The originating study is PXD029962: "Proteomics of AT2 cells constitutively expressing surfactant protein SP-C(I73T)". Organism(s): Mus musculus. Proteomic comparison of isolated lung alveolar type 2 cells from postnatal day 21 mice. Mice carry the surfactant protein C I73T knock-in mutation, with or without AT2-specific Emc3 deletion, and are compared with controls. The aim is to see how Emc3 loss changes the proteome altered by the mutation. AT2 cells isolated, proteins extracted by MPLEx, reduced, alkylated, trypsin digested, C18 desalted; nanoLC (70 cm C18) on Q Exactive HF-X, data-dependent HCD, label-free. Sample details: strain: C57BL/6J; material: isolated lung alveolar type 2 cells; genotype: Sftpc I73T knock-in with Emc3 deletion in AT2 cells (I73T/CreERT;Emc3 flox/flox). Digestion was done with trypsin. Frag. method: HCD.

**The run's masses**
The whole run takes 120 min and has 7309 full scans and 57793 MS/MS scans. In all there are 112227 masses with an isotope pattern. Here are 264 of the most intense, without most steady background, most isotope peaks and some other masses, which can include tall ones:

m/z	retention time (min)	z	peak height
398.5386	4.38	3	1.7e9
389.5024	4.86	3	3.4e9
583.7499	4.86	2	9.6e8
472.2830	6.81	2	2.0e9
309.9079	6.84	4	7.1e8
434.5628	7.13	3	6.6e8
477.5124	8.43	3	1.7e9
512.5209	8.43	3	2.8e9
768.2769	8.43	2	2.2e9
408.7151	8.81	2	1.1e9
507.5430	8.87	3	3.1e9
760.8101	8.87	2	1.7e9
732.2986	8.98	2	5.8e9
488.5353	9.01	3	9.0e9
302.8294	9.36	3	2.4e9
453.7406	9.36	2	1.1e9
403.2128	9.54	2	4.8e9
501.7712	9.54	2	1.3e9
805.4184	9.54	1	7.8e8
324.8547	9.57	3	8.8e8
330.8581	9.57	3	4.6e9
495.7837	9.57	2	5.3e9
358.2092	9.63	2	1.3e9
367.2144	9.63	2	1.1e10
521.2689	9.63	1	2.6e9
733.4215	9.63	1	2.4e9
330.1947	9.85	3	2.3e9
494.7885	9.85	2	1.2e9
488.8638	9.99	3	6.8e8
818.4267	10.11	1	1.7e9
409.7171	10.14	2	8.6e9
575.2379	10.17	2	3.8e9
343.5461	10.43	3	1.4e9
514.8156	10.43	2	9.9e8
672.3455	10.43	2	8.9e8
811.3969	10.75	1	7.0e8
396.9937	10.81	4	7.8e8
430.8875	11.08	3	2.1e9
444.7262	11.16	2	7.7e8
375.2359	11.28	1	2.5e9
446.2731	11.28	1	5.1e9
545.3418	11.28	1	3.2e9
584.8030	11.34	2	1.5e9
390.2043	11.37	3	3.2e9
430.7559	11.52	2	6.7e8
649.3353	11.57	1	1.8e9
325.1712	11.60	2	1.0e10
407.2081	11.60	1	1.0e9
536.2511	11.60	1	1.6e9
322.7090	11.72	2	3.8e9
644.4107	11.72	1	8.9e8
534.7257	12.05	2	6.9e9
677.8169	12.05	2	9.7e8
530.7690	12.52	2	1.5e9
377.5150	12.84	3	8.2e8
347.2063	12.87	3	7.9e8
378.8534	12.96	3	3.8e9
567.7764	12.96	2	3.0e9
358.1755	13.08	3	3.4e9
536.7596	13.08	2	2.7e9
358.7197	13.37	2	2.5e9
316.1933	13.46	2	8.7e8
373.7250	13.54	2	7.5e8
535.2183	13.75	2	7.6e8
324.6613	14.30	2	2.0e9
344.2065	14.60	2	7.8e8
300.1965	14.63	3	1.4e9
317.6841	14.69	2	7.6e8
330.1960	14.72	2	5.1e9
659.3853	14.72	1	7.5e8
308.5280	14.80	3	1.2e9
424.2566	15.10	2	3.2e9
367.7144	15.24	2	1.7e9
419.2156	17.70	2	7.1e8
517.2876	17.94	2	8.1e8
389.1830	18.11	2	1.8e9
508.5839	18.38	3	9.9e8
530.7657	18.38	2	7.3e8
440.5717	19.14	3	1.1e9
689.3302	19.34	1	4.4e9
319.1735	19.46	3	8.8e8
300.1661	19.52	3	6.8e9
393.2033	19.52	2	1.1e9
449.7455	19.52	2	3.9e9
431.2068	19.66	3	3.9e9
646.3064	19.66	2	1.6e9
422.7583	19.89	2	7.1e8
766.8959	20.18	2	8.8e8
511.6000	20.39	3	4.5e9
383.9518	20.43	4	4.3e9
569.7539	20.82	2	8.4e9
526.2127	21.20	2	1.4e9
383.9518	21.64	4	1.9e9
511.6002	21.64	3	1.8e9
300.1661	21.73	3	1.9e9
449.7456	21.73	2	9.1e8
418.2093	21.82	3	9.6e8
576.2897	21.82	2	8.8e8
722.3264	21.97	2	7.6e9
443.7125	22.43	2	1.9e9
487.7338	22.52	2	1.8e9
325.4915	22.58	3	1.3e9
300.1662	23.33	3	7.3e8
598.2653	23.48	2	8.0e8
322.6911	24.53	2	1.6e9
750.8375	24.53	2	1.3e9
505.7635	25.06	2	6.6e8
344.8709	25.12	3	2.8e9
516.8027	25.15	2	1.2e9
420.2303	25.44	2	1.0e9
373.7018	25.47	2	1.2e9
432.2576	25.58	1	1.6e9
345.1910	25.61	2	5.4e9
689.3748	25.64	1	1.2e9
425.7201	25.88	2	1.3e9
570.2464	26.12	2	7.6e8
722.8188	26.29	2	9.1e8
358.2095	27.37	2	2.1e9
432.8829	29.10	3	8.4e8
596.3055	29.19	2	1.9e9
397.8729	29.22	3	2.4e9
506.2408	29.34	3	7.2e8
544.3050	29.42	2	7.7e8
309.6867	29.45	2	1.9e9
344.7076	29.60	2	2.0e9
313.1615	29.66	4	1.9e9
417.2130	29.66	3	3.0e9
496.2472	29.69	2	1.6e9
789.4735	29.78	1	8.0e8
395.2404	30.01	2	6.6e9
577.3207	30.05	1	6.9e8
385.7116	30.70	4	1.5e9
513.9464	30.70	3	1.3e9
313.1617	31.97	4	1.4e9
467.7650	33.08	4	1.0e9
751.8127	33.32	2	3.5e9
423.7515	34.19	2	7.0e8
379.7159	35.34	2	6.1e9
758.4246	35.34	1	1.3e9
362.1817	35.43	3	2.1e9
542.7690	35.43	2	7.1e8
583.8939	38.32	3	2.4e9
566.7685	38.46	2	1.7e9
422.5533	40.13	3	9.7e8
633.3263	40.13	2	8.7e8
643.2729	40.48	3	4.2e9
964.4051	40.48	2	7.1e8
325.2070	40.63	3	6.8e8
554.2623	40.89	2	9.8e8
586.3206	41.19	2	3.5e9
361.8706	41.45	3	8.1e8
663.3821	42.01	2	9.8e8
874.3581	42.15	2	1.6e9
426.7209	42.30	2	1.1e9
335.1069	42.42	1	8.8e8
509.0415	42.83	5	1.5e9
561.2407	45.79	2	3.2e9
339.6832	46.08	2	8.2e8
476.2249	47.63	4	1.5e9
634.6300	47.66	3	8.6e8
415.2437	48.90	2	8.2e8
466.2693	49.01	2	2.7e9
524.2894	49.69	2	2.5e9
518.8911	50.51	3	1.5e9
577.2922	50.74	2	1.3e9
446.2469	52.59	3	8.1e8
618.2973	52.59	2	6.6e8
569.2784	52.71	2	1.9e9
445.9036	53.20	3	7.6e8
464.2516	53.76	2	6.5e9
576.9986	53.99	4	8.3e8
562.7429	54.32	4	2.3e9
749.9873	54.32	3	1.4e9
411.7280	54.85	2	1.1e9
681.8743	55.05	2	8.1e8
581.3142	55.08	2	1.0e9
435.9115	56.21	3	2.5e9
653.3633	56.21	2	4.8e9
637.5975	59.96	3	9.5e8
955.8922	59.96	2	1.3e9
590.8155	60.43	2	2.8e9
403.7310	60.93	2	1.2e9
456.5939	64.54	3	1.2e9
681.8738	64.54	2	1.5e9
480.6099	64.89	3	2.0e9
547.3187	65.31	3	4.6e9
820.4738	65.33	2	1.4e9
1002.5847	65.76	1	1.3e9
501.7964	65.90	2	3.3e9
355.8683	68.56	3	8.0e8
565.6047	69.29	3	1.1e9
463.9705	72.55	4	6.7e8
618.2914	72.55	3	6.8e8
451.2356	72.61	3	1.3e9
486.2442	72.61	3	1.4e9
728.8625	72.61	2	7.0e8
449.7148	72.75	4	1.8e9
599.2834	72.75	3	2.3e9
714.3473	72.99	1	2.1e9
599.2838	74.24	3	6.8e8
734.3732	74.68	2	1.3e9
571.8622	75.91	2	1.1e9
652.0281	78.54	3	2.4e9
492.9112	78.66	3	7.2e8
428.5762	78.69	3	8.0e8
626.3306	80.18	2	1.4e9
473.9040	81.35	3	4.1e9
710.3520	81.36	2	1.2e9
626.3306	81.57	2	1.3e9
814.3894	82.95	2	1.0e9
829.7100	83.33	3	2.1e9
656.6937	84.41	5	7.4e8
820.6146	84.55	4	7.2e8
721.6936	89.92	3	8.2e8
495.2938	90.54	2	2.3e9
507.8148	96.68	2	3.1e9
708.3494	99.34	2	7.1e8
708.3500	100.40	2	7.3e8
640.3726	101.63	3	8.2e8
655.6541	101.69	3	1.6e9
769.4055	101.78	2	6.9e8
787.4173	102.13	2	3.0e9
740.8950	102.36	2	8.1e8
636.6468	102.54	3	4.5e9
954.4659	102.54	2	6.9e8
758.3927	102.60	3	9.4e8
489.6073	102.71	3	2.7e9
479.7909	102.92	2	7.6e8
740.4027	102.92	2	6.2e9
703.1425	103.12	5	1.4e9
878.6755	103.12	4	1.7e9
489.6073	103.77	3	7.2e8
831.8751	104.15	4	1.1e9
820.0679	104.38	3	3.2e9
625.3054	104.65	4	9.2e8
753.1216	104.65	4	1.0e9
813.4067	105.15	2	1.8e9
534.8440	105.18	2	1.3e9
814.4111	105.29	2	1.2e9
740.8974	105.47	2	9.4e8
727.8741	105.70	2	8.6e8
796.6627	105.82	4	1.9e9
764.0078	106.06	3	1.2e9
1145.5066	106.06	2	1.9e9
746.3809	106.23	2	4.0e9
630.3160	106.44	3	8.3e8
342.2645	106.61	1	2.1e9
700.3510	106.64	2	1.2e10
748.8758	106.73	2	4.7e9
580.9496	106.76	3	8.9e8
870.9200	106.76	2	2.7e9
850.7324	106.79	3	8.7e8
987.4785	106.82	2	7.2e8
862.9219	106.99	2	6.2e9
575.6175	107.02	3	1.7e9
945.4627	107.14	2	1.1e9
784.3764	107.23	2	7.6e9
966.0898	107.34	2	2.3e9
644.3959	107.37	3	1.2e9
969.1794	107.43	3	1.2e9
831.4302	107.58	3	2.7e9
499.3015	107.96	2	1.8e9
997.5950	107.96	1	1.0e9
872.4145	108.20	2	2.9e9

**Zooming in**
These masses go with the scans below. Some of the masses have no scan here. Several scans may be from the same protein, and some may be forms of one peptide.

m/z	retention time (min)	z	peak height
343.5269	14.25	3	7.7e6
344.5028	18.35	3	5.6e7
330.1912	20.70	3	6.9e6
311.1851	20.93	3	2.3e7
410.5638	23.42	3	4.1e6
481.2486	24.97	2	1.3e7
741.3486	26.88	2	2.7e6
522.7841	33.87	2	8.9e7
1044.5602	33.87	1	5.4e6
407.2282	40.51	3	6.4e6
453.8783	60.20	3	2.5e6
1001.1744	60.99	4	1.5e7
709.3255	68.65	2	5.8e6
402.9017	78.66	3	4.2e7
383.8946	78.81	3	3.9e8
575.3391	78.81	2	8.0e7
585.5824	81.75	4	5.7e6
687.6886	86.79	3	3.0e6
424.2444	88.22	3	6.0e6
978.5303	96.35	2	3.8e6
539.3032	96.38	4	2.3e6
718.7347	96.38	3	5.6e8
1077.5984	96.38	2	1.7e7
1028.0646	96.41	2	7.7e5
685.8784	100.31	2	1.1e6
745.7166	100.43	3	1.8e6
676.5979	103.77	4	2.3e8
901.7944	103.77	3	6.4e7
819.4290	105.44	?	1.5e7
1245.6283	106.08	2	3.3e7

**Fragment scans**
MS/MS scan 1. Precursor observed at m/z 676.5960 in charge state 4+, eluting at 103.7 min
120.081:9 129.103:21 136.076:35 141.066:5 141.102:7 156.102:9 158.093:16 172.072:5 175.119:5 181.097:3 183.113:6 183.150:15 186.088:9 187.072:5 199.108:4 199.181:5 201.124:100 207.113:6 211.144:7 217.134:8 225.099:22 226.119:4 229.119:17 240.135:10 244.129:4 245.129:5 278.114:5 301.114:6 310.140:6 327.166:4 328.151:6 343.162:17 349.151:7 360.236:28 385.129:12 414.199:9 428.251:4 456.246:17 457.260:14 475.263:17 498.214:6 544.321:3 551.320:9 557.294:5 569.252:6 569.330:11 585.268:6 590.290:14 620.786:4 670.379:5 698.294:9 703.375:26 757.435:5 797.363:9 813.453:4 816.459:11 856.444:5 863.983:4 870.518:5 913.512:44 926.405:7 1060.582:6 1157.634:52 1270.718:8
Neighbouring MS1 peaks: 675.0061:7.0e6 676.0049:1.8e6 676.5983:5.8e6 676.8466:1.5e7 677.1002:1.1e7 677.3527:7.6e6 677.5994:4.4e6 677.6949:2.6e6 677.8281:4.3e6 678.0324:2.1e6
Peptide: DINAYNGETPTEKLPFPIIDDKGR (high, 99%)
Protein: Peroxiredoxin-6 (Prdx6, O08709)
Fragment matches:
120.081	F immonium
136.076	Y immonium
158.093	y1-NH3
172.072	int. NG
175.119	y1
181.097	int. TP-H2O
183.150	int. LP-CO
186.088	int. NA
187.072	int. GE
199.108	int. TP
201.124	a2
211.144	int. LP
217.134	int. PF-CO
229.119	b2
244.129	int. DK
245.129	int. PF
278.114	int. YN
301.114	int. NGE
310.140	int. ETP-H2O
328.151	int. ETP
343.162	b3
349.151	int. NAY
360.236	y3
414.199	b4
456.246	int. PTEK
457.260	y8++
475.263	y4
569.330	int. PTEKL
590.290	y5
703.375	y6
816.459	y7
913.512	y8
1060.582	y9
1157.634	y10
1270.718	y11

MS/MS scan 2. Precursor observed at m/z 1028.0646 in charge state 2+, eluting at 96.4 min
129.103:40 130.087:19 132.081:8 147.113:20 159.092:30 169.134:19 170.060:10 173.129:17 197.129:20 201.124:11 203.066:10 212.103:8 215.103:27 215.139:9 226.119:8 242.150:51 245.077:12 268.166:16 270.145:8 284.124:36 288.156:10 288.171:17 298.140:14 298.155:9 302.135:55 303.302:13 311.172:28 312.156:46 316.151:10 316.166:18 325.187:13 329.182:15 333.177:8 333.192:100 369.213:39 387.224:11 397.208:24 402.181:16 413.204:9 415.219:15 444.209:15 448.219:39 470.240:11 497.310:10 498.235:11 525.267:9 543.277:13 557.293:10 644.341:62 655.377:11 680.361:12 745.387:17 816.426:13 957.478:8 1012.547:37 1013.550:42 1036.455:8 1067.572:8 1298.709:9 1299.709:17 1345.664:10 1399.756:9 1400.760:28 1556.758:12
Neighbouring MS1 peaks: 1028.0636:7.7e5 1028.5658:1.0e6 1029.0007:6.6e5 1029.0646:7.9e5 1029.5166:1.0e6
Peptide: VDSLQLTGTKPVATPVDWK (high, 99%)
Protein: Peroxiredoxin-6 (Prdx6, O08709)
Fragment matches:
129.103	y1-H2O
130.087	y1-NH3
147.113	y1
159.092	W immonium
169.134	int. PV-CO
173.129	int. SL-CO
197.129	int. PV
201.124	int. SL
203.066	int. DS
215.103	b2
215.139	int. LT
242.150	int. LQ
268.166	int. PVA
270.145	int. ATP
284.124	b3-H2O
298.140	int. DSL-H2O
302.135	b3
311.172	int. SLQ-H2O
312.156	int. PVD
316.151	int. DSL
316.166	y2-NH3
329.182	int. SLQ
333.192	y2
369.213	int. PVAT
387.224	a4
397.208	b4-H2O
413.204	int. TPVD
415.219	b4
444.209	int. DSLQ
448.219	y3
498.235	int. PVDW
525.267	b5-H2O
543.277	b5
644.341	y5
745.387	y6
816.426	y7
1012.547	y9
1013.550	y9 M+1
1298.709	y12
1399.756	y13

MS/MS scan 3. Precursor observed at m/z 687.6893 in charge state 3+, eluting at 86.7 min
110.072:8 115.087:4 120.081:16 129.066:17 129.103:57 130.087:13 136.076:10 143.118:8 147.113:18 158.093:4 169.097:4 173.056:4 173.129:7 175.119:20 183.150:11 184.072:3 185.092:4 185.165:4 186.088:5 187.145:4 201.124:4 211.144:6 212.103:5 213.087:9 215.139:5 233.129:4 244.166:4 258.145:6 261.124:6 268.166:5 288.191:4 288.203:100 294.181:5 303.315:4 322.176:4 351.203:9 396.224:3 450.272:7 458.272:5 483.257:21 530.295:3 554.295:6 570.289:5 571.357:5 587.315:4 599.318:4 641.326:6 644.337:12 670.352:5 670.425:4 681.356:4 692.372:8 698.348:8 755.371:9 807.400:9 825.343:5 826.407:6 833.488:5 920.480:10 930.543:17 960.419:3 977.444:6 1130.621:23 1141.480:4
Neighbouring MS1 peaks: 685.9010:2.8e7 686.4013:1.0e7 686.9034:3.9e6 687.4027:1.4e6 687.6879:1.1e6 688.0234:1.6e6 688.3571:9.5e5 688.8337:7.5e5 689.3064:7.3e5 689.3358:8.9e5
Peptide: [Carbamidomethyl]-AGGSASAMLQPLLDNQVGFK (low, 50%) or AGGSASAM[Carbamidomethyl]LQPLLDNQVGFK (very low, 10%) or none of these (low, 40%)
Protein: Proteasome subunit beta type-1 (Psmb1, O09061), if the peptide is right
Fragment matches (best match):
120.081	F immonium
129.066	b1
129.103	y1-H2O
130.087	y1-NH3
147.113	y1
158.093	a2
186.088	b2
294.181	y2
351.203	y3
450.272	y4
681.356	int. PLLDNQ
692.372	y6
807.400	y7
920.480	y8
1130.621	y10

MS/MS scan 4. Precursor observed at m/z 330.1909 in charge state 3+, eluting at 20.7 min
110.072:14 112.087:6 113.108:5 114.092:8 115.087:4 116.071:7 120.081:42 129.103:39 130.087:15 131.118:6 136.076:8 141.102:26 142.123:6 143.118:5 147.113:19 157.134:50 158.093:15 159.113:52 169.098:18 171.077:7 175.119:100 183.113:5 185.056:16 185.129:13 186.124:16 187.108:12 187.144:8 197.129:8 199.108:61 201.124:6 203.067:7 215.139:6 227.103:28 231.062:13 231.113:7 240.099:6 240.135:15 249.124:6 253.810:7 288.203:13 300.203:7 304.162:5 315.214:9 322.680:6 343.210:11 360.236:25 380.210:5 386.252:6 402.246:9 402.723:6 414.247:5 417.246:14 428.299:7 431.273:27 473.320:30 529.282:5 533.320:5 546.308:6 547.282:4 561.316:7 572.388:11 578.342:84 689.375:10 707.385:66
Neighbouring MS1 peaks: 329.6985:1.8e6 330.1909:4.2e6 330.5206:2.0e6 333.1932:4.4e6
Peptide: LAPEFAK[Carbamidomethyl]R (fairly high, 90%)
Protein: Peroxiredoxin-6 (Prdx6, O08709)
Fragment matches:
112.087	R-NH3 immonium
120.081	F immonium
141.102	int. AP-CO
157.134	a2
158.093	y1-NH3
169.098	int. AP
175.119	y1
185.129	b2
199.108	int. PE-CO
227.103	int. PE
343.210	y2-NH3
360.236	y2
402.723	y6++
414.247	y3-NH3
431.273	y3
561.316	y4-NH3
578.342	y4
689.375	y5-H2O
707.385	y5

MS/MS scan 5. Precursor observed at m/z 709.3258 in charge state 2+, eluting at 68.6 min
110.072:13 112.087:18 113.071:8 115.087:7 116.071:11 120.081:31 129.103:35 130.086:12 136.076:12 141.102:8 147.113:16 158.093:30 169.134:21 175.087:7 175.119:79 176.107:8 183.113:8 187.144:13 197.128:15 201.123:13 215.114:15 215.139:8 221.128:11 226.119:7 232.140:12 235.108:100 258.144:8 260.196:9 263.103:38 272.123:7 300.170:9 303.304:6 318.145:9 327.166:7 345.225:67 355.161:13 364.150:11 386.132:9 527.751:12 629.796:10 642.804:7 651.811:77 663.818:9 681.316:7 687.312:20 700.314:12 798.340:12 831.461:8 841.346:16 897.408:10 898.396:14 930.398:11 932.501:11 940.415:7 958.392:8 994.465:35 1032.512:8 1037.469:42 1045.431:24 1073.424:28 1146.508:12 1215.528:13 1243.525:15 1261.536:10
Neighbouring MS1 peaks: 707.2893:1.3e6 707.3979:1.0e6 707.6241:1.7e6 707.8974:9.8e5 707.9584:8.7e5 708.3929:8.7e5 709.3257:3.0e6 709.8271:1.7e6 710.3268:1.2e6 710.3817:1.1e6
Peptide: no peptide assigned

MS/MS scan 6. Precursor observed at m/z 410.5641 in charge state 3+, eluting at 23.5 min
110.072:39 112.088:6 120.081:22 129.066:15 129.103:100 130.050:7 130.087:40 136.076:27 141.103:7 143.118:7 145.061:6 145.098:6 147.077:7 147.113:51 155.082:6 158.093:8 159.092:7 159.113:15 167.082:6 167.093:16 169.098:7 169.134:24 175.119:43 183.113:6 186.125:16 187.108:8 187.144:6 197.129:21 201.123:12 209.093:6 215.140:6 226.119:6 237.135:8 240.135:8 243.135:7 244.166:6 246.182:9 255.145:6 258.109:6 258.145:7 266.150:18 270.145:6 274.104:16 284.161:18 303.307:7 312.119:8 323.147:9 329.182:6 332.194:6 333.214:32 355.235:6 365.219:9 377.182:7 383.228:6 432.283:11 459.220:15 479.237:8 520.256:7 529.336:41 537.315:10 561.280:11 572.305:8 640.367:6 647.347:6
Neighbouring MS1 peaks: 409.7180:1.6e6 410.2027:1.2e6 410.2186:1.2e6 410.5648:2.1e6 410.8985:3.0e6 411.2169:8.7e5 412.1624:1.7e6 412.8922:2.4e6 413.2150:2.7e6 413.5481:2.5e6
Peptide: GKSGEIEPVSVK (high, 99%)
Protein: 10 kDa heat shock protein, mitochondrial (Hspe1, Q64433)
Fragment matches:
129.103	y1-H2O
130.087	y1-NH3
147.113	y1
169.098	b2-NH3
186.125	b2
246.182	y2
255.145	b3-H2O
266.150	int. PVS-H2O
274.104	int. SGE
284.161	int. PVS
333.214	y3
383.228	int. PVSV
432.283	y4
459.220	b5
529.336	y5
572.305	b6
640.367	y6-H2O

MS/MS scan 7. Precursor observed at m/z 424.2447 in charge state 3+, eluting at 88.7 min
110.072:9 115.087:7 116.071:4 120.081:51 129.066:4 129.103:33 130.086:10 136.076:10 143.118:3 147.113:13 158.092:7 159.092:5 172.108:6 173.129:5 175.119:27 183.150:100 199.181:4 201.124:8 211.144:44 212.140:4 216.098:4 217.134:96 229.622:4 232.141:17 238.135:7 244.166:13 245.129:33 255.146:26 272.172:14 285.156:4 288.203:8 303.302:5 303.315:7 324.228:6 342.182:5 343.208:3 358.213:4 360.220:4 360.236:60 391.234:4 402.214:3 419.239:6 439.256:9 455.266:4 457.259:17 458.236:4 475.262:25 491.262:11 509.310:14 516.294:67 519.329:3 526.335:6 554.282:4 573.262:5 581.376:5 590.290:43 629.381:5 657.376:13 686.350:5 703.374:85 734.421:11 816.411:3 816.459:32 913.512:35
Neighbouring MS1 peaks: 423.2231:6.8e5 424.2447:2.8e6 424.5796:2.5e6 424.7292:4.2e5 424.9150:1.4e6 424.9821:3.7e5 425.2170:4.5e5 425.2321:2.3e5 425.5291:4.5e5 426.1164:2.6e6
Relative to scan 1, this peptide measures about 1432.64 Da lighter. Shared peaks include scan 1's y1, y3, y4, y5, y6, y7, y8 and y8++.
Peptide: LPFPIIDDKGR (high, 99%)
Protein: Peroxiredoxin-6 (Prdx6, O08709)
Fragment matches:
120.081	F immonium
158.092	y1-NH3
172.108	y3-NH3++
175.119	y1
183.150	a2
211.144	b2
217.134	int. PF-CO
229.622	y4-NH3++
232.141	y2
238.135	y4++
245.129	int. PF
324.228	int. PII
342.182	int. PFP
343.208	y3-NH3
358.213	b3
360.236	y3
439.256	int. PIID
455.266	b4
457.259	y8++
458.236	y4-NH3
475.262	y4
554.282	int. PIIDD
573.262	y5-NH3
590.290	y5
686.350	y6-NH3
703.374	y6
816.459	y7
913.512	y8

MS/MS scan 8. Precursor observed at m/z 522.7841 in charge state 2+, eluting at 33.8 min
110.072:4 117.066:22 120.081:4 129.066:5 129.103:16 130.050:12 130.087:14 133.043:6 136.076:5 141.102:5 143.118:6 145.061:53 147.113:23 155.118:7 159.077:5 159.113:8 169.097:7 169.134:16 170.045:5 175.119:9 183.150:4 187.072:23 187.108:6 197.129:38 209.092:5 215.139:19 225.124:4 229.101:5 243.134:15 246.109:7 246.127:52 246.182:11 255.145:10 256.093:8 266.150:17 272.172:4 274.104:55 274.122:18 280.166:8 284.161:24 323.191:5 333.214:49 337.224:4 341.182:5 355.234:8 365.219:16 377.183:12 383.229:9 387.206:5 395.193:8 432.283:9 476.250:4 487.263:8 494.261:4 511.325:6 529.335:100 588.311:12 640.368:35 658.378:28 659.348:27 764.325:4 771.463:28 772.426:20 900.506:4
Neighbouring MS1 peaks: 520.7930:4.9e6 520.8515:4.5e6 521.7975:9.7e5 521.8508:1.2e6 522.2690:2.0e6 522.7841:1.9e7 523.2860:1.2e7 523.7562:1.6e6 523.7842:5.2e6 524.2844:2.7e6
Compared with scan 6, the neutral mass is about 185.12 Da lighter. Shared peaks include that scan's y1, y2, y3, y4 and y5. Shifted by that mass: that scan's b5 to 274.104 (b3 here).
Peptide: SGEIEPVSVK (high, 99%)
Protein: 10 kDa heat shock protein, mitochondrial (Hspe1, Q64433)
Fragment matches:
117.066	a2
129.103	y1-H2O
130.087	y1-NH3
145.061	b2
147.113	y1
159.077	int. GE-CO
159.113	int. VS-CO
169.097	int. VS-H2O
169.134	int. PV-CO
187.072	int. GE
187.108	int. VS
197.129	int. PV
215.139	int. EI-CO
225.124	int. EI-H2O
243.134	int. EI
246.109	a3
246.182	y2
256.093	b3-H2O
266.150	int. PVS-H2O
274.104	b3
284.161	int. PVS
333.214	y3
383.229	int. PVSV
432.283	y4
511.325	y5-H2O
529.335	y5
640.368	y6-H2O
658.378	y6
771.463	y7
900.506	y8

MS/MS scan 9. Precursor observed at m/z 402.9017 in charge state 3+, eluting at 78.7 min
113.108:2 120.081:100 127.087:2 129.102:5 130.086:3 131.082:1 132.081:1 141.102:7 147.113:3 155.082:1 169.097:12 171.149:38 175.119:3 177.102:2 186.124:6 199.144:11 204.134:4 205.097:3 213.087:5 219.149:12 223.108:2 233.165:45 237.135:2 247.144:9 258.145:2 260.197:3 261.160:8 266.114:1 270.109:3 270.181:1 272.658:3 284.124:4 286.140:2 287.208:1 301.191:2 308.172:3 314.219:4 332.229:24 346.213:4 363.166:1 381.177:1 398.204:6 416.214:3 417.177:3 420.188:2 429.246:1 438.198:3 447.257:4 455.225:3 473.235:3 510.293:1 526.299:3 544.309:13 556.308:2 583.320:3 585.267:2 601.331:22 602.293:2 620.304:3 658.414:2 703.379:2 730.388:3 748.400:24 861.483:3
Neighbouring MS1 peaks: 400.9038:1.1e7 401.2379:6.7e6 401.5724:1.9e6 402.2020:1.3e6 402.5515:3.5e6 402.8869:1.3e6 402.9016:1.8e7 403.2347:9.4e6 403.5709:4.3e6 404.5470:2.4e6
Peptide: VVFIFGPDK[Carbamidomethyl]K (medium, 75%) or none of these (very low, 25%)
Protein: Peroxiredoxin-6 (Prdx6, O08709), if the peptide is right
Fragment matches:
120.081	F immonium
127.087	int. GP-CO
129.102	y1-H2O
130.086	y1-NH3
147.113	y1
155.082	int. GP
171.149	a2
177.102	int. FG-CO
199.144	b2
205.097	int. FG
213.087	int. PD
219.149	int. VF-CO
233.165	int. FI-CO
247.144	int. VF
261.160	int. FI
270.109	int. GPD
272.658	y4++
314.219	y2-H2O
332.229	y2
346.213	b3
398.204	int. PDK[Carbamidomethyl]
417.177	int. FGPD
429.246	y3-H2O
447.257	y3
455.225	int. GPDK[Carbamidomethyl]
526.299	y4-H2O
544.309	y4
583.320	y5-H2O
601.331	y5
730.388	y6-H2O
748.400	y6
861.483	y7

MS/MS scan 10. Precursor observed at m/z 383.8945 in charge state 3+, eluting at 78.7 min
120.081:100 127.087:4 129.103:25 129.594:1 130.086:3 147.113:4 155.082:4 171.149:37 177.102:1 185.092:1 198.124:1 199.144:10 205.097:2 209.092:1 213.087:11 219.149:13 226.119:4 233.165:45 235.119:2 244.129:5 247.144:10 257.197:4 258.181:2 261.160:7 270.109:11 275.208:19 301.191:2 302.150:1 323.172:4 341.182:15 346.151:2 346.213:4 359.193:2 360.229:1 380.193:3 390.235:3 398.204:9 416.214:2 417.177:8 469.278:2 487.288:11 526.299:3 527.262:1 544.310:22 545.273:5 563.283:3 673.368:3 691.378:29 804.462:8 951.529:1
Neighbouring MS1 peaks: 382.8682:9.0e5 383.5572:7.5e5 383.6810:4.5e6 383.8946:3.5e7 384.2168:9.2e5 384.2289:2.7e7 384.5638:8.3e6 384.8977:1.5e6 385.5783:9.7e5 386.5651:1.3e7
Peptide: VVFIFGPDKK (high, 99%)
Protein: Peroxiredoxin-6 (Prdx6, O08709)
Fragment matches:
120.081	F immonium
127.087	int. GP-CO
129.103	y1-H2O
129.594	y2-NH3++
130.086	y1-NH3
147.113	y1
155.082	int. GP
171.149	a2
177.102	int. FG-CO
185.092	int. PD-CO
199.144	b2
205.097	int. FG
213.087	int. PD
219.149	int. VF-CO
233.165	int. FI-CO
244.129	int. DK
247.144	int. VF
257.197	y2-H2O
258.181	y2-NH3
261.160	int. FI
270.109	int. GPD
275.208	y2
302.150	int. FGP
341.182	int. PDK
346.213	b3
360.229	int. VFI
390.235	y3
398.204	int. GPDK
417.177	int. FGPD
469.278	y4-H2O
487.288	y4
526.299	y5-H2O
544.310	y5
673.368	y6-H2O
691.378	y6
804.462	y7
951.529	y8

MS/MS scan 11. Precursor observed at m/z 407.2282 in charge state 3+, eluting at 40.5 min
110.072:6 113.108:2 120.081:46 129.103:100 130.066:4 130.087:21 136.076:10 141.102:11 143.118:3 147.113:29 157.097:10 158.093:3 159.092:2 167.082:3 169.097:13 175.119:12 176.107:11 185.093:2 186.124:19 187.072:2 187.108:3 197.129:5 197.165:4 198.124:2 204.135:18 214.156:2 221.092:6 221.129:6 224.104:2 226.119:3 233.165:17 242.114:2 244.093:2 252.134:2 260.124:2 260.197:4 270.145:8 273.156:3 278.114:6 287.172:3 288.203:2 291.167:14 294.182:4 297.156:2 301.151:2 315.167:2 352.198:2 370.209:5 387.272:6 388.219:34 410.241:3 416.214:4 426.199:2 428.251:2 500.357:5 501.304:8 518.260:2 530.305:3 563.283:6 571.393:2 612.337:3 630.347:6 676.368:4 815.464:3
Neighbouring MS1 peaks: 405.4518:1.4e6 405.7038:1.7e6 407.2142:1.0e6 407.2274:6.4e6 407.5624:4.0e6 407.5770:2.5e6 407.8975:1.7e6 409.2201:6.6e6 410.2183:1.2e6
Peptide: GVFTK[Carbamidomethyl]ELPSGK (medium, 75%) or none of these (very low, 25%)
Protein: Peroxiredoxin-6 (Prdx6, O08709), if the peptide is right
Fragment matches:
120.081	F immonium
129.103	a2
130.087	y1-NH3
147.113	y1
157.097	b2
167.082	int. PS-H2O
185.093	int. PS
186.124	y2-H2O
187.108	y2-NH3
204.135	y2
224.104	int. PSG-H2O
242.114	int. PSG
273.156	y3-H2O
287.172	int. TK[Carbamidomethyl]
291.167	y3
297.156	int. K[Carbamidomethyl]E-H2O
315.167	int. K[Carbamidomethyl]E
370.209	y4-H2O
388.219	y4
410.241	int. K[Carbamidomethyl]EL-H2O
416.214	int. TK[Carbamidomethyl]E
428.251	int. K[Carbamidomethyl]EL
501.304	y5
563.283	int. FTK[Carbamidomethyl]E
612.337	y6-H2O
630.347	y6
815.464	y7

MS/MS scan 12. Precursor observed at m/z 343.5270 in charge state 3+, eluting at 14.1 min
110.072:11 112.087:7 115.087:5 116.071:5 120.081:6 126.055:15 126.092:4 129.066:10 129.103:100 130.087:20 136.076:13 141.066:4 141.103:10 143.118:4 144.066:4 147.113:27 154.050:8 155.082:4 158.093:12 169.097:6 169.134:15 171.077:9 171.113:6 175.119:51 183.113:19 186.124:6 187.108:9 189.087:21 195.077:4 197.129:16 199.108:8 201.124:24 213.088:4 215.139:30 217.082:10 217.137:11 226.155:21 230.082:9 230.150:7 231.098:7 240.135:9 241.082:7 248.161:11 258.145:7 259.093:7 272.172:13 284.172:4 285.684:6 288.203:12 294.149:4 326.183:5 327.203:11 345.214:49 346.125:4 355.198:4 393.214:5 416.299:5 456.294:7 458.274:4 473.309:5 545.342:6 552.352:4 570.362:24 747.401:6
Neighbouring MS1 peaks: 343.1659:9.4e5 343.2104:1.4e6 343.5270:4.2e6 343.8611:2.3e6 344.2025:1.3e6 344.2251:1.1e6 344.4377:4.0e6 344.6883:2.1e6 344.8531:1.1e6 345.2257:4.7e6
Peptide: SEEIPKPTK (high, 99%)
Protein: Pirin (Pir, Q9D711)
Fragment matches:
116.071	y2-NH3++
129.103	y1-H2O
130.087	y1-NH3
147.113	y1
189.087	a2
217.082	b2
230.150	y2-H2O
248.161	y2
285.684	y5++
327.203	y3-H2O
345.214	y3
346.125	b3
473.309	y4
552.352	y5-H2O
570.362	y5

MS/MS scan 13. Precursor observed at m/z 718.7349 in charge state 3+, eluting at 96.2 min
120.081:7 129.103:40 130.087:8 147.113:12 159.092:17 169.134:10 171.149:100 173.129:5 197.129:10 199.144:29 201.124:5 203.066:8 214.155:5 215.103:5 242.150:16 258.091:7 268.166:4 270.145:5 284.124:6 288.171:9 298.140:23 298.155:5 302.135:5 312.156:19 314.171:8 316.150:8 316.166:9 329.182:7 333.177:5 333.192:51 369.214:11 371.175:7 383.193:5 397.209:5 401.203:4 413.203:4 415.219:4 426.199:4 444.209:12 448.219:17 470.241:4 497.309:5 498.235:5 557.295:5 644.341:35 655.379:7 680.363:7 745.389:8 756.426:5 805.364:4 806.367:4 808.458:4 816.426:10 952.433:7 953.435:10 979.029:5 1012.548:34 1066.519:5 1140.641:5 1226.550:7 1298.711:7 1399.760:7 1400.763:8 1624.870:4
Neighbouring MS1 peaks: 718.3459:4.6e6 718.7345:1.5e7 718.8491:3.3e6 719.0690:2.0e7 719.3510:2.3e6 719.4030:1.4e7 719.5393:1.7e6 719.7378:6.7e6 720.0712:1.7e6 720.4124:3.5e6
Against scan 2, the neutral mass is about 99.07 Da heavier. The peaks in common include scan 2's y2, y3, y5, y6, y7, y9, y12 and y13. Moved by the same mass: that scan's b2 to 314.171 (b3 here), b3 to 401.203 (b4 here).
Peptide: VVDSLQLTGTKPVATPVDWK (high, 99%)
Protein: Peroxiredoxin-6 (Prdx6, O08709)
Fragment matches:
129.103	y1-H2O
130.087	y1-NH3
147.113	y1
159.092	W immonium
169.134	int. PV-CO
171.149	a2
173.129	int. SL-CO
197.129	int. PV
199.144	b2
201.124	int. SL
203.066	int. DS
214.155	int. LQ-CO
215.103	int. VD
242.150	int. LQ
268.166	int. PVA
270.145	int. ATP
284.124	int. VDS-H2O
298.140	int. DSL-H2O
302.135	int. VDS
312.156	int. PVD
314.171	b3
316.150	int. DSL
316.166	y2-NH3
329.182	int. SLQ
333.192	y2
369.214	int. PVAT
383.193	b4-H2O
401.203	b4
413.203	int. TPVD
415.219	int. VDSL
444.209	int. DSLQ
448.219	y3
498.235	int. PVDW
644.341	y5
745.389	y6
816.426	y7
1012.548	y9
1140.641	y10
1298.711	y12
1399.760	y13
1400.763	y13 M+1

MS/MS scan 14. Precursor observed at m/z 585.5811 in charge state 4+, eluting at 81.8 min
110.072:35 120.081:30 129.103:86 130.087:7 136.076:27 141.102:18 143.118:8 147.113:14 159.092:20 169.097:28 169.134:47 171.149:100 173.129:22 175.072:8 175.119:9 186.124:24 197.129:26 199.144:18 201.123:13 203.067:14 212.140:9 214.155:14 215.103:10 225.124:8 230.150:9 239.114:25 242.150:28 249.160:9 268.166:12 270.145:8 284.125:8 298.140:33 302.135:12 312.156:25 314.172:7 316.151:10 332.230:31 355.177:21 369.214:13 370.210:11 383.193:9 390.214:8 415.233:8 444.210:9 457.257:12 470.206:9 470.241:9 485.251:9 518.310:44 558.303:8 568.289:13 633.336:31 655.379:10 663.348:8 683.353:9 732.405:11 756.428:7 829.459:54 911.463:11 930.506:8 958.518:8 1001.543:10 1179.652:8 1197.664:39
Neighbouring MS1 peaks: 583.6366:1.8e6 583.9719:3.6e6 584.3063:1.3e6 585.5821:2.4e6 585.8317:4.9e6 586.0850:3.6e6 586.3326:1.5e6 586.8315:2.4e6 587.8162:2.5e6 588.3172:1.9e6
Compared with scan 13, the neutral mass is about 185.11 Da heavier. Shared peaks include scan 13's b2, b3 and y1. Moved by the same mass: that scan's y2 to 518.310 (y3 here), y3 to 633.336 (y4 here), y5 to 829.459 (y6 here), y6 to 930.506 (y7 here), y7 to 1001.543 (y8 here).
Peptide: VVDSLQLTGTKPVATPVDWK[Carbamidomethyl]K (fairly high, 90%)
Protein: Peroxiredoxin-6 (Prdx6, O08709)
Fragment matches:
129.103	y1-H2O
130.087	y1-NH3
147.113	y1
159.092	W immonium
171.149	a2
199.144	b2
268.166	int. PVA
270.145	int. ATP
284.125	int. VDS-H2O
298.140	int. DSL-H2O
302.135	int. VDS
312.156	int. PVD
314.172	b3
316.151	int. DSL
332.230	y2
369.214	int. PVAT
383.193	b4-H2O
415.233	y6++
444.210	int. DSLQ
518.310	y3
633.336	y4
683.353	int. PVDWK[Carbamidomethyl]
732.405	y5
829.459	y6
930.506	y7
1001.543	y8
1179.652	y10-H2O
1197.664	y10

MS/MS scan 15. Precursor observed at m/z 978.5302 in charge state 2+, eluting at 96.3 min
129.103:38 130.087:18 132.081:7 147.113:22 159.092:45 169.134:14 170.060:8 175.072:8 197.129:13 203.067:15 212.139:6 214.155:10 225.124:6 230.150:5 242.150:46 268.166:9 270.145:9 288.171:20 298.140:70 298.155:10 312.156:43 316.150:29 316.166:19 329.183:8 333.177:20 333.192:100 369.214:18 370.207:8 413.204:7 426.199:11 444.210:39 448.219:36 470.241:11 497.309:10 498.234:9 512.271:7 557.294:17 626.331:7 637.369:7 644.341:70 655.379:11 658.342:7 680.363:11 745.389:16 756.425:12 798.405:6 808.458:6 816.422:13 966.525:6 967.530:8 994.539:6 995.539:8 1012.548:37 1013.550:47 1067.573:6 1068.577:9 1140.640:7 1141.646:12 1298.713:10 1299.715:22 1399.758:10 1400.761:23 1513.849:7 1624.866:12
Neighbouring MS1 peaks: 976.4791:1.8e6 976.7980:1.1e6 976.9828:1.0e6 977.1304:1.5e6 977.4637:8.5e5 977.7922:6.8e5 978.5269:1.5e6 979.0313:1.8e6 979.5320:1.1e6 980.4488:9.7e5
Compared with scan 2, the neutral mass is about 99.07 Da lighter. Recurring here: scan 2's y1, y2, y3, y5, y6, y9, y12 and y13. Moved by the same mass: that scan's b3 to 203.067 (b2 here), b4 to 316.150 (b3 here), b5 to 444.210 (b4 here).
Peptide: DSLQLTGTKPVATPVDWK (high, 99%)
Protein: Peroxiredoxin-6 (Prdx6, O08709)
Fragment matches:
129.103	y1-H2O
130.087	y1-NH3
147.113	y1
159.092	W immonium
169.134	int. PV-CO
175.072	a2
197.129	int. PV
203.067	b2
212.139	int. TK-H2O
214.155	int. LQ-CO
230.150	int. TK
242.150	int. LQ
268.166	int. PVA
270.145	int. ATP
298.140	b3-H2O
312.156	int. PVD
316.150	b3
316.166	y2-NH3
329.183	int. SLQ
333.192	y2
369.214	int. PVAT
413.204	int. TPVD
426.199	b4-H2O
444.210	b4
448.219	y3
498.234	int. PVDW
557.294	b5
626.331	y5-H2O
644.341	y5
658.342	b6
745.389	y6
798.405	b8-H2O
994.539	y9-H2O
995.539	y9-H2O M+1
1012.548	y9
1013.550	y9 M+1
1298.713	y12
1399.758	y13

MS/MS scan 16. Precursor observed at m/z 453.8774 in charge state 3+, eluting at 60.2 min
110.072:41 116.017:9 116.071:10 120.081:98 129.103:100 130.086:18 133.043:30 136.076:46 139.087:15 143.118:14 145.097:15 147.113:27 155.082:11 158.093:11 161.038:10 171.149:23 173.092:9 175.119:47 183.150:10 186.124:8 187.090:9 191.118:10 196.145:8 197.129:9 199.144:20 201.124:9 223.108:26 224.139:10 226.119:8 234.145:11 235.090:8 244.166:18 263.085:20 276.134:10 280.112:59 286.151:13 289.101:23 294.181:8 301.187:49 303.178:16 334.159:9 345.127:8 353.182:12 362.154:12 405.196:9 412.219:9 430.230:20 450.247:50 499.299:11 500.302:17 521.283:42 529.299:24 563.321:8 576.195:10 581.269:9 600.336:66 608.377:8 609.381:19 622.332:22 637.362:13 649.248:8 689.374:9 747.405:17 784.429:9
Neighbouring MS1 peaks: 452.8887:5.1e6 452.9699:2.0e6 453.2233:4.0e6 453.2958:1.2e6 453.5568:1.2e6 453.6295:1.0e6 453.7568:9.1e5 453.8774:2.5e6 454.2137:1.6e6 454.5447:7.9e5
Peptide: MMVMSSATAFQR (medium, 75%) or none of these (very low, 25%)
Fragment matches:
120.081	F immonium
158.093	y1-NH3
175.119	y1
235.090	a2
263.085	b2
286.151	y2-NH3
303.178	y2
334.159	a3
362.154	b3
450.247	y3
521.283	y4
622.332	y5
649.248	b6-H2O

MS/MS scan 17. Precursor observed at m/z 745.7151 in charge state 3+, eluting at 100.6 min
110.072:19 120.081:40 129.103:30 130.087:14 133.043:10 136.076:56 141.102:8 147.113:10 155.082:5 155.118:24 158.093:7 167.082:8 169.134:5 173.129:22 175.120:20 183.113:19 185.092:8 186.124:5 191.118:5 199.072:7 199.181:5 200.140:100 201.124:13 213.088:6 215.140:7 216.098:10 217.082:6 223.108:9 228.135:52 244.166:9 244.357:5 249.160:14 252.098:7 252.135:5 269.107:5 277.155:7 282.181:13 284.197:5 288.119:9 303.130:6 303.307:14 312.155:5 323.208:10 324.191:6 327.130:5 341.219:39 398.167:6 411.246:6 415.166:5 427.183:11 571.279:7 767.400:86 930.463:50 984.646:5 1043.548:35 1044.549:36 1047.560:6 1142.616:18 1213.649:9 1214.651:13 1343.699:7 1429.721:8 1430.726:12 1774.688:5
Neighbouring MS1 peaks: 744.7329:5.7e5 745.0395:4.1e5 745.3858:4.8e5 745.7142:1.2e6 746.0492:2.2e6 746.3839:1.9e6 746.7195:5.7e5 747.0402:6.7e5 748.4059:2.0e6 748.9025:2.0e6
Peptide: NLLYSSQSEAVLYPVC[Carbamidomethyl]HVR (high, 99%)
Protein: Phosphatidylinositol-3,5-bisphosphate 3-phosphatase MTMR3 (Mtmr3, Q8K296)
Fragment matches:
110.072	H immonium
133.043	C(cam) immonium
136.076	Y immonium
158.093	y1-NH3
175.120	y1
199.072	int. SE-H2O
200.140	a2
216.098	int. SQ
217.082	int. SE
228.135	b2
249.160	int. LY-CO
277.155	int. LY
284.197	int. AVL
288.119	int. SEA
303.130	int. SSQ
323.208	b3-H2O
324.191	b3-NH3
341.219	b3
411.246	y3
571.279	y4
767.400	y6
930.463	y7
1043.548	y8
1044.549	y8 M+1
1142.616	y9
1213.649	y10
1214.651	y10 M+1
1429.721	y12
1430.726	y12 M+1

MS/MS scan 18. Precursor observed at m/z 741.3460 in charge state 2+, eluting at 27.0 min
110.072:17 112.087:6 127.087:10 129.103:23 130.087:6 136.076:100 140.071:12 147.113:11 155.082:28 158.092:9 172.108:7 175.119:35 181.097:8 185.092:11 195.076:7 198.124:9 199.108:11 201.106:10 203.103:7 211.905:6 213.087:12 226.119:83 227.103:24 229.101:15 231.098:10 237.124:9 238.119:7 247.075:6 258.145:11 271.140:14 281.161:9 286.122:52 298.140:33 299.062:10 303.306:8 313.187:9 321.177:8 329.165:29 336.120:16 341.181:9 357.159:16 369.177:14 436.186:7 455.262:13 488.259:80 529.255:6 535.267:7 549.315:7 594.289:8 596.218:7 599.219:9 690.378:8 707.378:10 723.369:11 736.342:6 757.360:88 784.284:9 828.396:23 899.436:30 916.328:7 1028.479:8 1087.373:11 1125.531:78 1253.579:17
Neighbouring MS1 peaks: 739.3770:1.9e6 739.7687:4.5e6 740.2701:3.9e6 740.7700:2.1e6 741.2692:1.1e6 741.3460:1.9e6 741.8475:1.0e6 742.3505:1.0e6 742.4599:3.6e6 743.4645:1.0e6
Peptide: MPGAPEAAPGDGAGAGR (high, 99%)
Protein: Rho-associated protein kinase 2 (Rock2, P70336)
Fragment matches:
112.087	R-NH3 immonium
158.092	y1-NH3
175.119	y1
201.106	a2
226.119	int. PGA
229.101	b2
286.122	b3
298.140	int. APE
329.165	a4
357.159	b4
369.177	int. APEA
488.259	y6
757.360	y9
828.396	y10
899.436	y11
1028.479	y12
1125.531	y13
1253.579	y15

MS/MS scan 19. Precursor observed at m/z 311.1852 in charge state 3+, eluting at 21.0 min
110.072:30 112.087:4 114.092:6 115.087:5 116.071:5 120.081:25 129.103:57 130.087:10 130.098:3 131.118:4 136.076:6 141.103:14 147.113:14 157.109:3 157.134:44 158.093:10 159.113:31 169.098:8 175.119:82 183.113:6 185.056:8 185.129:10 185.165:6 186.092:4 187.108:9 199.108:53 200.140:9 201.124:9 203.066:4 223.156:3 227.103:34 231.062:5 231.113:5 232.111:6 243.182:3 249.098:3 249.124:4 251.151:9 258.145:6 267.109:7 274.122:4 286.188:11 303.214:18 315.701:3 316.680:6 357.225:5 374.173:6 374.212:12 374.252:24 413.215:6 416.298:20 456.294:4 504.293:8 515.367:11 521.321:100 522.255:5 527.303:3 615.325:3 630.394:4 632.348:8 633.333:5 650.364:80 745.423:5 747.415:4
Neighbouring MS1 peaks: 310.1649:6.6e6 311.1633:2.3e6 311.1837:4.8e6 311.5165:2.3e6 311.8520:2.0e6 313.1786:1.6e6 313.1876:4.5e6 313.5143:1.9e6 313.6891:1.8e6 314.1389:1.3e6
Relative to scan 4, the neutral mass is about 57.02 Da lighter. The peaks in common include scan 4's b2 and y1. Moved by the same mass, divided by the ion's charge: that scan's y2 to 303.214, y3 to 374.252, y4 to 521.321, y5 to 650.364, y6++ to 374.212.
Peptide: LAPEFAKR (high, 99%)
Protein: Peroxiredoxin-6 (Prdx6, O08709)
Fragment matches:
112.087	R-NH3 immonium
120.081	F immonium
141.103	int. AP-CO
157.109	y1-H2O
157.134	a2
158.093	y1-NH3
169.098	int. AP
175.119	y1
185.129	b2
199.108	int. PE-CO
200.140	int. AK
227.103	int. PE
286.188	y2-NH3
303.214	y2
316.680	y5-H2O++
357.225	y3-NH3
374.173	int. PEF
374.212	y6++
374.252	y3
504.293	y4-NH3
521.321	y4
632.348	y5-H2O
633.333	y5-NH3
650.364	y5
747.415	y6

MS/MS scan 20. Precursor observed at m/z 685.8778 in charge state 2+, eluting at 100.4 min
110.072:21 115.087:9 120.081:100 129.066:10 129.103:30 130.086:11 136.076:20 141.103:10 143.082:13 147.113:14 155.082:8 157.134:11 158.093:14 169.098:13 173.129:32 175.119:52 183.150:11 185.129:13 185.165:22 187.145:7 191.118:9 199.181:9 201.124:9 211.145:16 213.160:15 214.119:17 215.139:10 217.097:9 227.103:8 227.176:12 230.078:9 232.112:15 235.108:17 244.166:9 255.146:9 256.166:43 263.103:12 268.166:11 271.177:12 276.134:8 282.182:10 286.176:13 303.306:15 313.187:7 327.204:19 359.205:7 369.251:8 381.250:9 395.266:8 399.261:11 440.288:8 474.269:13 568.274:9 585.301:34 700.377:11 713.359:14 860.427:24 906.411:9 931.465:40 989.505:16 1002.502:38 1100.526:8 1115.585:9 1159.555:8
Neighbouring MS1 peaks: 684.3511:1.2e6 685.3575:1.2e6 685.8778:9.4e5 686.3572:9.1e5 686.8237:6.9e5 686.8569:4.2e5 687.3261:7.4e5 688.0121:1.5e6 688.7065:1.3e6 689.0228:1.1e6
Peptide: AALLAAFQPESPR (high, 99%)
Protein: Protein DOP1B (Dop1b, Q3UHQ6)
Fragment matches:
115.087	a2
120.081	F immonium
143.082	b2
157.134	int. AL-CO
158.093	y1-NH3
175.119	y1
185.129	int. AL
199.181	int. LL-CO
227.103	int. PE
227.176	int. LL
255.146	y2-NH3
256.166	b3
276.134	int. FQ
359.205	y3
369.251	b4
440.288	b5
568.274	y5-NH3
585.301	y5
713.359	y6
860.427	y7
931.465	y8
1002.502	y9
1115.585	y10

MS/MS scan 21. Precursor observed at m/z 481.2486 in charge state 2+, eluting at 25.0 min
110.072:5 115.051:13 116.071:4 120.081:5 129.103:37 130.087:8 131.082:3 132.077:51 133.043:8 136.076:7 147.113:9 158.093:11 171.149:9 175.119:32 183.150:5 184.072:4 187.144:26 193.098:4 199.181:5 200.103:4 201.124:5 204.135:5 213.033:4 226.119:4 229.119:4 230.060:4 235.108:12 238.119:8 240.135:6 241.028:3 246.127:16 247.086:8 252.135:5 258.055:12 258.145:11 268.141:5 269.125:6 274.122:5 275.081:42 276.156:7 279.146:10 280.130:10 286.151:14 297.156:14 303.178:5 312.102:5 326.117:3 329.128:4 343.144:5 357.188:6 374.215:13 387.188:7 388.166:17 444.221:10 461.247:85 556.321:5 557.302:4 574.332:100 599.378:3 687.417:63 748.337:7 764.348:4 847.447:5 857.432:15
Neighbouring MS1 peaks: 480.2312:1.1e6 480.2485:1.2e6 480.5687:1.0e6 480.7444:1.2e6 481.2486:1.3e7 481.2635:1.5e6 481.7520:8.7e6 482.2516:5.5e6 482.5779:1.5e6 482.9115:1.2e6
Peptide: NC[Carbamidomethyl]LISAQR (high, 99%)
Protein: Inactive tyrosine-protein kinase 7 (Ptk7, Q8BKG3)
Fragment matches:
133.043	C(cam) immonium
158.093	y1-NH3
175.119	y1
200.103	int. AQ
201.124	int. IS
246.127	int. C[Carbamidomethyl]L-CO
247.086	a2
258.055	b2-NH3
274.122	int. C[Carbamidomethyl]L
275.081	b2
286.151	y2-NH3
303.178	y2
357.188	y3-NH3
374.215	y3
388.166	b3
444.221	y4-NH3
461.247	y4
556.321	y5-H2O
557.302	y5-NH3
574.332	y5
687.417	y6
847.447	y7

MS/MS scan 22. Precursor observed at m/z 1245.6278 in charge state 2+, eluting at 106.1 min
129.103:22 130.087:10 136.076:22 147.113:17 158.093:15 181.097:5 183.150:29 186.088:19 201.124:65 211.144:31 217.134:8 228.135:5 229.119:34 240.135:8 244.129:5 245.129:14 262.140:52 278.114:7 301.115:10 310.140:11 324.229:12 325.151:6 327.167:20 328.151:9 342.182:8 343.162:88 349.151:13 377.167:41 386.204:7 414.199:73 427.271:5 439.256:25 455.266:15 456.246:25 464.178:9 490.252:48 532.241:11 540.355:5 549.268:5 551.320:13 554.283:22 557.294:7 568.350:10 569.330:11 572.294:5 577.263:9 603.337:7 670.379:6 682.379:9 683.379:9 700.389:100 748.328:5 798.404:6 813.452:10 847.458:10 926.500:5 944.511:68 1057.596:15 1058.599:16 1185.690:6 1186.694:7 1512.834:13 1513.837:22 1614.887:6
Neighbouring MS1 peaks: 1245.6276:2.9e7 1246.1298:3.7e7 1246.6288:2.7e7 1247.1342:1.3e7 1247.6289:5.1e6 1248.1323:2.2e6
Against scan 1, this peptide measures about 213.11 Da lighter. The peaks in common include scan 1's b2, b3 and b4. Shifted by that mass: that scan's y5 to 377.167 (y3 here), y6 to 490.252 (y4 here), y7 to 603.337 (y5 here), y8 to 700.389 (y6 here), y9 to 847.458 (y7 here).
Peptide: DINAYNGETPTEKLPFPIIDDK (high, 99%)
Protein: Peroxiredoxin-6 (Prdx6, O08709)
Fragment matches:
129.103	y1-H2O
130.087	y1-NH3
136.076	Y immonium
147.113	y1
158.093	int. NA-CO
183.150	int. LP-CO
186.088	int. NA
201.124	a2
211.144	int. LP
217.134	int. PF-CO
228.135	int. IN
229.119	b2
244.129	y2-H2O
245.129	int. PF
262.140	y2
278.114	int. YN
301.115	int. NGE
310.140	int. ETP-H2O
324.229	int. PII
325.151	b3-H2O
328.151	int. ETP
342.182	int. PFP
343.162	b3
349.151	int. NAY
377.167	y3
386.204	a4
414.199	b4
439.256	int. PIID
455.266	int. LPFP
456.246	int. PTEK
464.178	int. YNGE
490.252	y4
549.268	a5
554.283	int. PIIDD
568.350	int. PFPII
569.330	int. PTEKL
577.263	b5
603.337	y5
682.379	y6-H2O
683.379	int. PFPIID
700.389	y6
748.328	b7
847.458	y7
926.500	y8-H2O
944.511	y8
1057.596	y9
1058.599	y9 M+1
1185.690	y10
1186.694	y10 M+1
1512.834	y13
1513.837	y13 M+1

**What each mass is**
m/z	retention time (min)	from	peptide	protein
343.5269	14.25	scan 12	SEEIPKPTK	Pir
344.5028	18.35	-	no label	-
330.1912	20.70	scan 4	LAPEFAK[Carbamidomethyl]R	Prdx6
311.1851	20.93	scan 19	LAPEFAKR	Prdx6
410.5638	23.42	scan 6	GKSGEIEPVSVK	Hspe1
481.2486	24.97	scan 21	NC[Carbamidomethyl]LISAQR	Ptk7
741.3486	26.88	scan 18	MPGAPEAAPGDGAGAGR	Rock2
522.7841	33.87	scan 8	SGEIEPVSVK	Hspe1
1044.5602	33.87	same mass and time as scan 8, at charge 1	SGEIEPVSVK	Hspe1
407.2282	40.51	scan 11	GVFTK[Carbamidomethyl]ELPSGK (uncertain)	Prdx6, if the peptide is right
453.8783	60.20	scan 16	MMVMSSATAFQR (uncertain)	-
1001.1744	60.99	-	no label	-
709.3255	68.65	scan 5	no label	-
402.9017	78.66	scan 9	VVFIFGPDK[Carbamidomethyl]K (uncertain)	Prdx6, if the peptide is right
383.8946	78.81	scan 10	VVFIFGPDKK	Prdx6
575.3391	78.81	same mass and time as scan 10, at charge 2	VVFIFGPDKK	Prdx6
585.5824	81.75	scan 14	VVDSLQLTGTKPVATPVDWK[Carbamidomethyl]K	Prdx6
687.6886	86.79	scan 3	[Carbamidomethyl]-AGGSASAMLQPLLDNQVGFK (uncertain)	Psmb1, if the peptide is right
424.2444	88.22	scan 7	LPFPIIDDKGR	Prdx6
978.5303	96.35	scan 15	DSLQLTGTKPVATPVDWK	Prdx6
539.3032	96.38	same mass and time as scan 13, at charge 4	VVDSLQLTGTKPVATPVDWK	Prdx6
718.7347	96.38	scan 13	VVDSLQLTGTKPVATPVDWK	Prdx6
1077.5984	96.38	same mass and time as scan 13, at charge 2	VVDSLQLTGTKPVATPVDWK	Prdx6
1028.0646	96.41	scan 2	VDSLQLTGTKPVATPVDWK	Prdx6
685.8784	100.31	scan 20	AALLAAFQPESPR	Dop1b
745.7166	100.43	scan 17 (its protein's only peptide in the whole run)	NLLYSSQSEAVLYPVC[Carbamidomethyl]HVR	Mtmr3 (rests on one peptide)
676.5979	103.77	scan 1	DINAYNGETPTEKLPFPIIDDKGR	Prdx6
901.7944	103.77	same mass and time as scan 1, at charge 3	DINAYNGETPTEKLPFPIIDDKGR	Prdx6
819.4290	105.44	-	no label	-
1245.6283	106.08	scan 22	DINAYNGETPTEKLPFPIIDDK	Prdx6

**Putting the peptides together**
- Scans 1, 2, 4, 7, 10, 13, 14, 15, 19 and 22: 9 peptides of Peroxiredoxin-6 (Prdx6, O08709). These scans cover residues 57-64, 85-108, 133-142 and 163-183 of its 224 residues. Scans 9 and 11 may belong here too.
- Scans 6 and 8: 2 peptides of 10 kDa heat shock protein, mitochondrial (Hspe1, Q64433). These scans cover residues 55-66 of its 102 residues.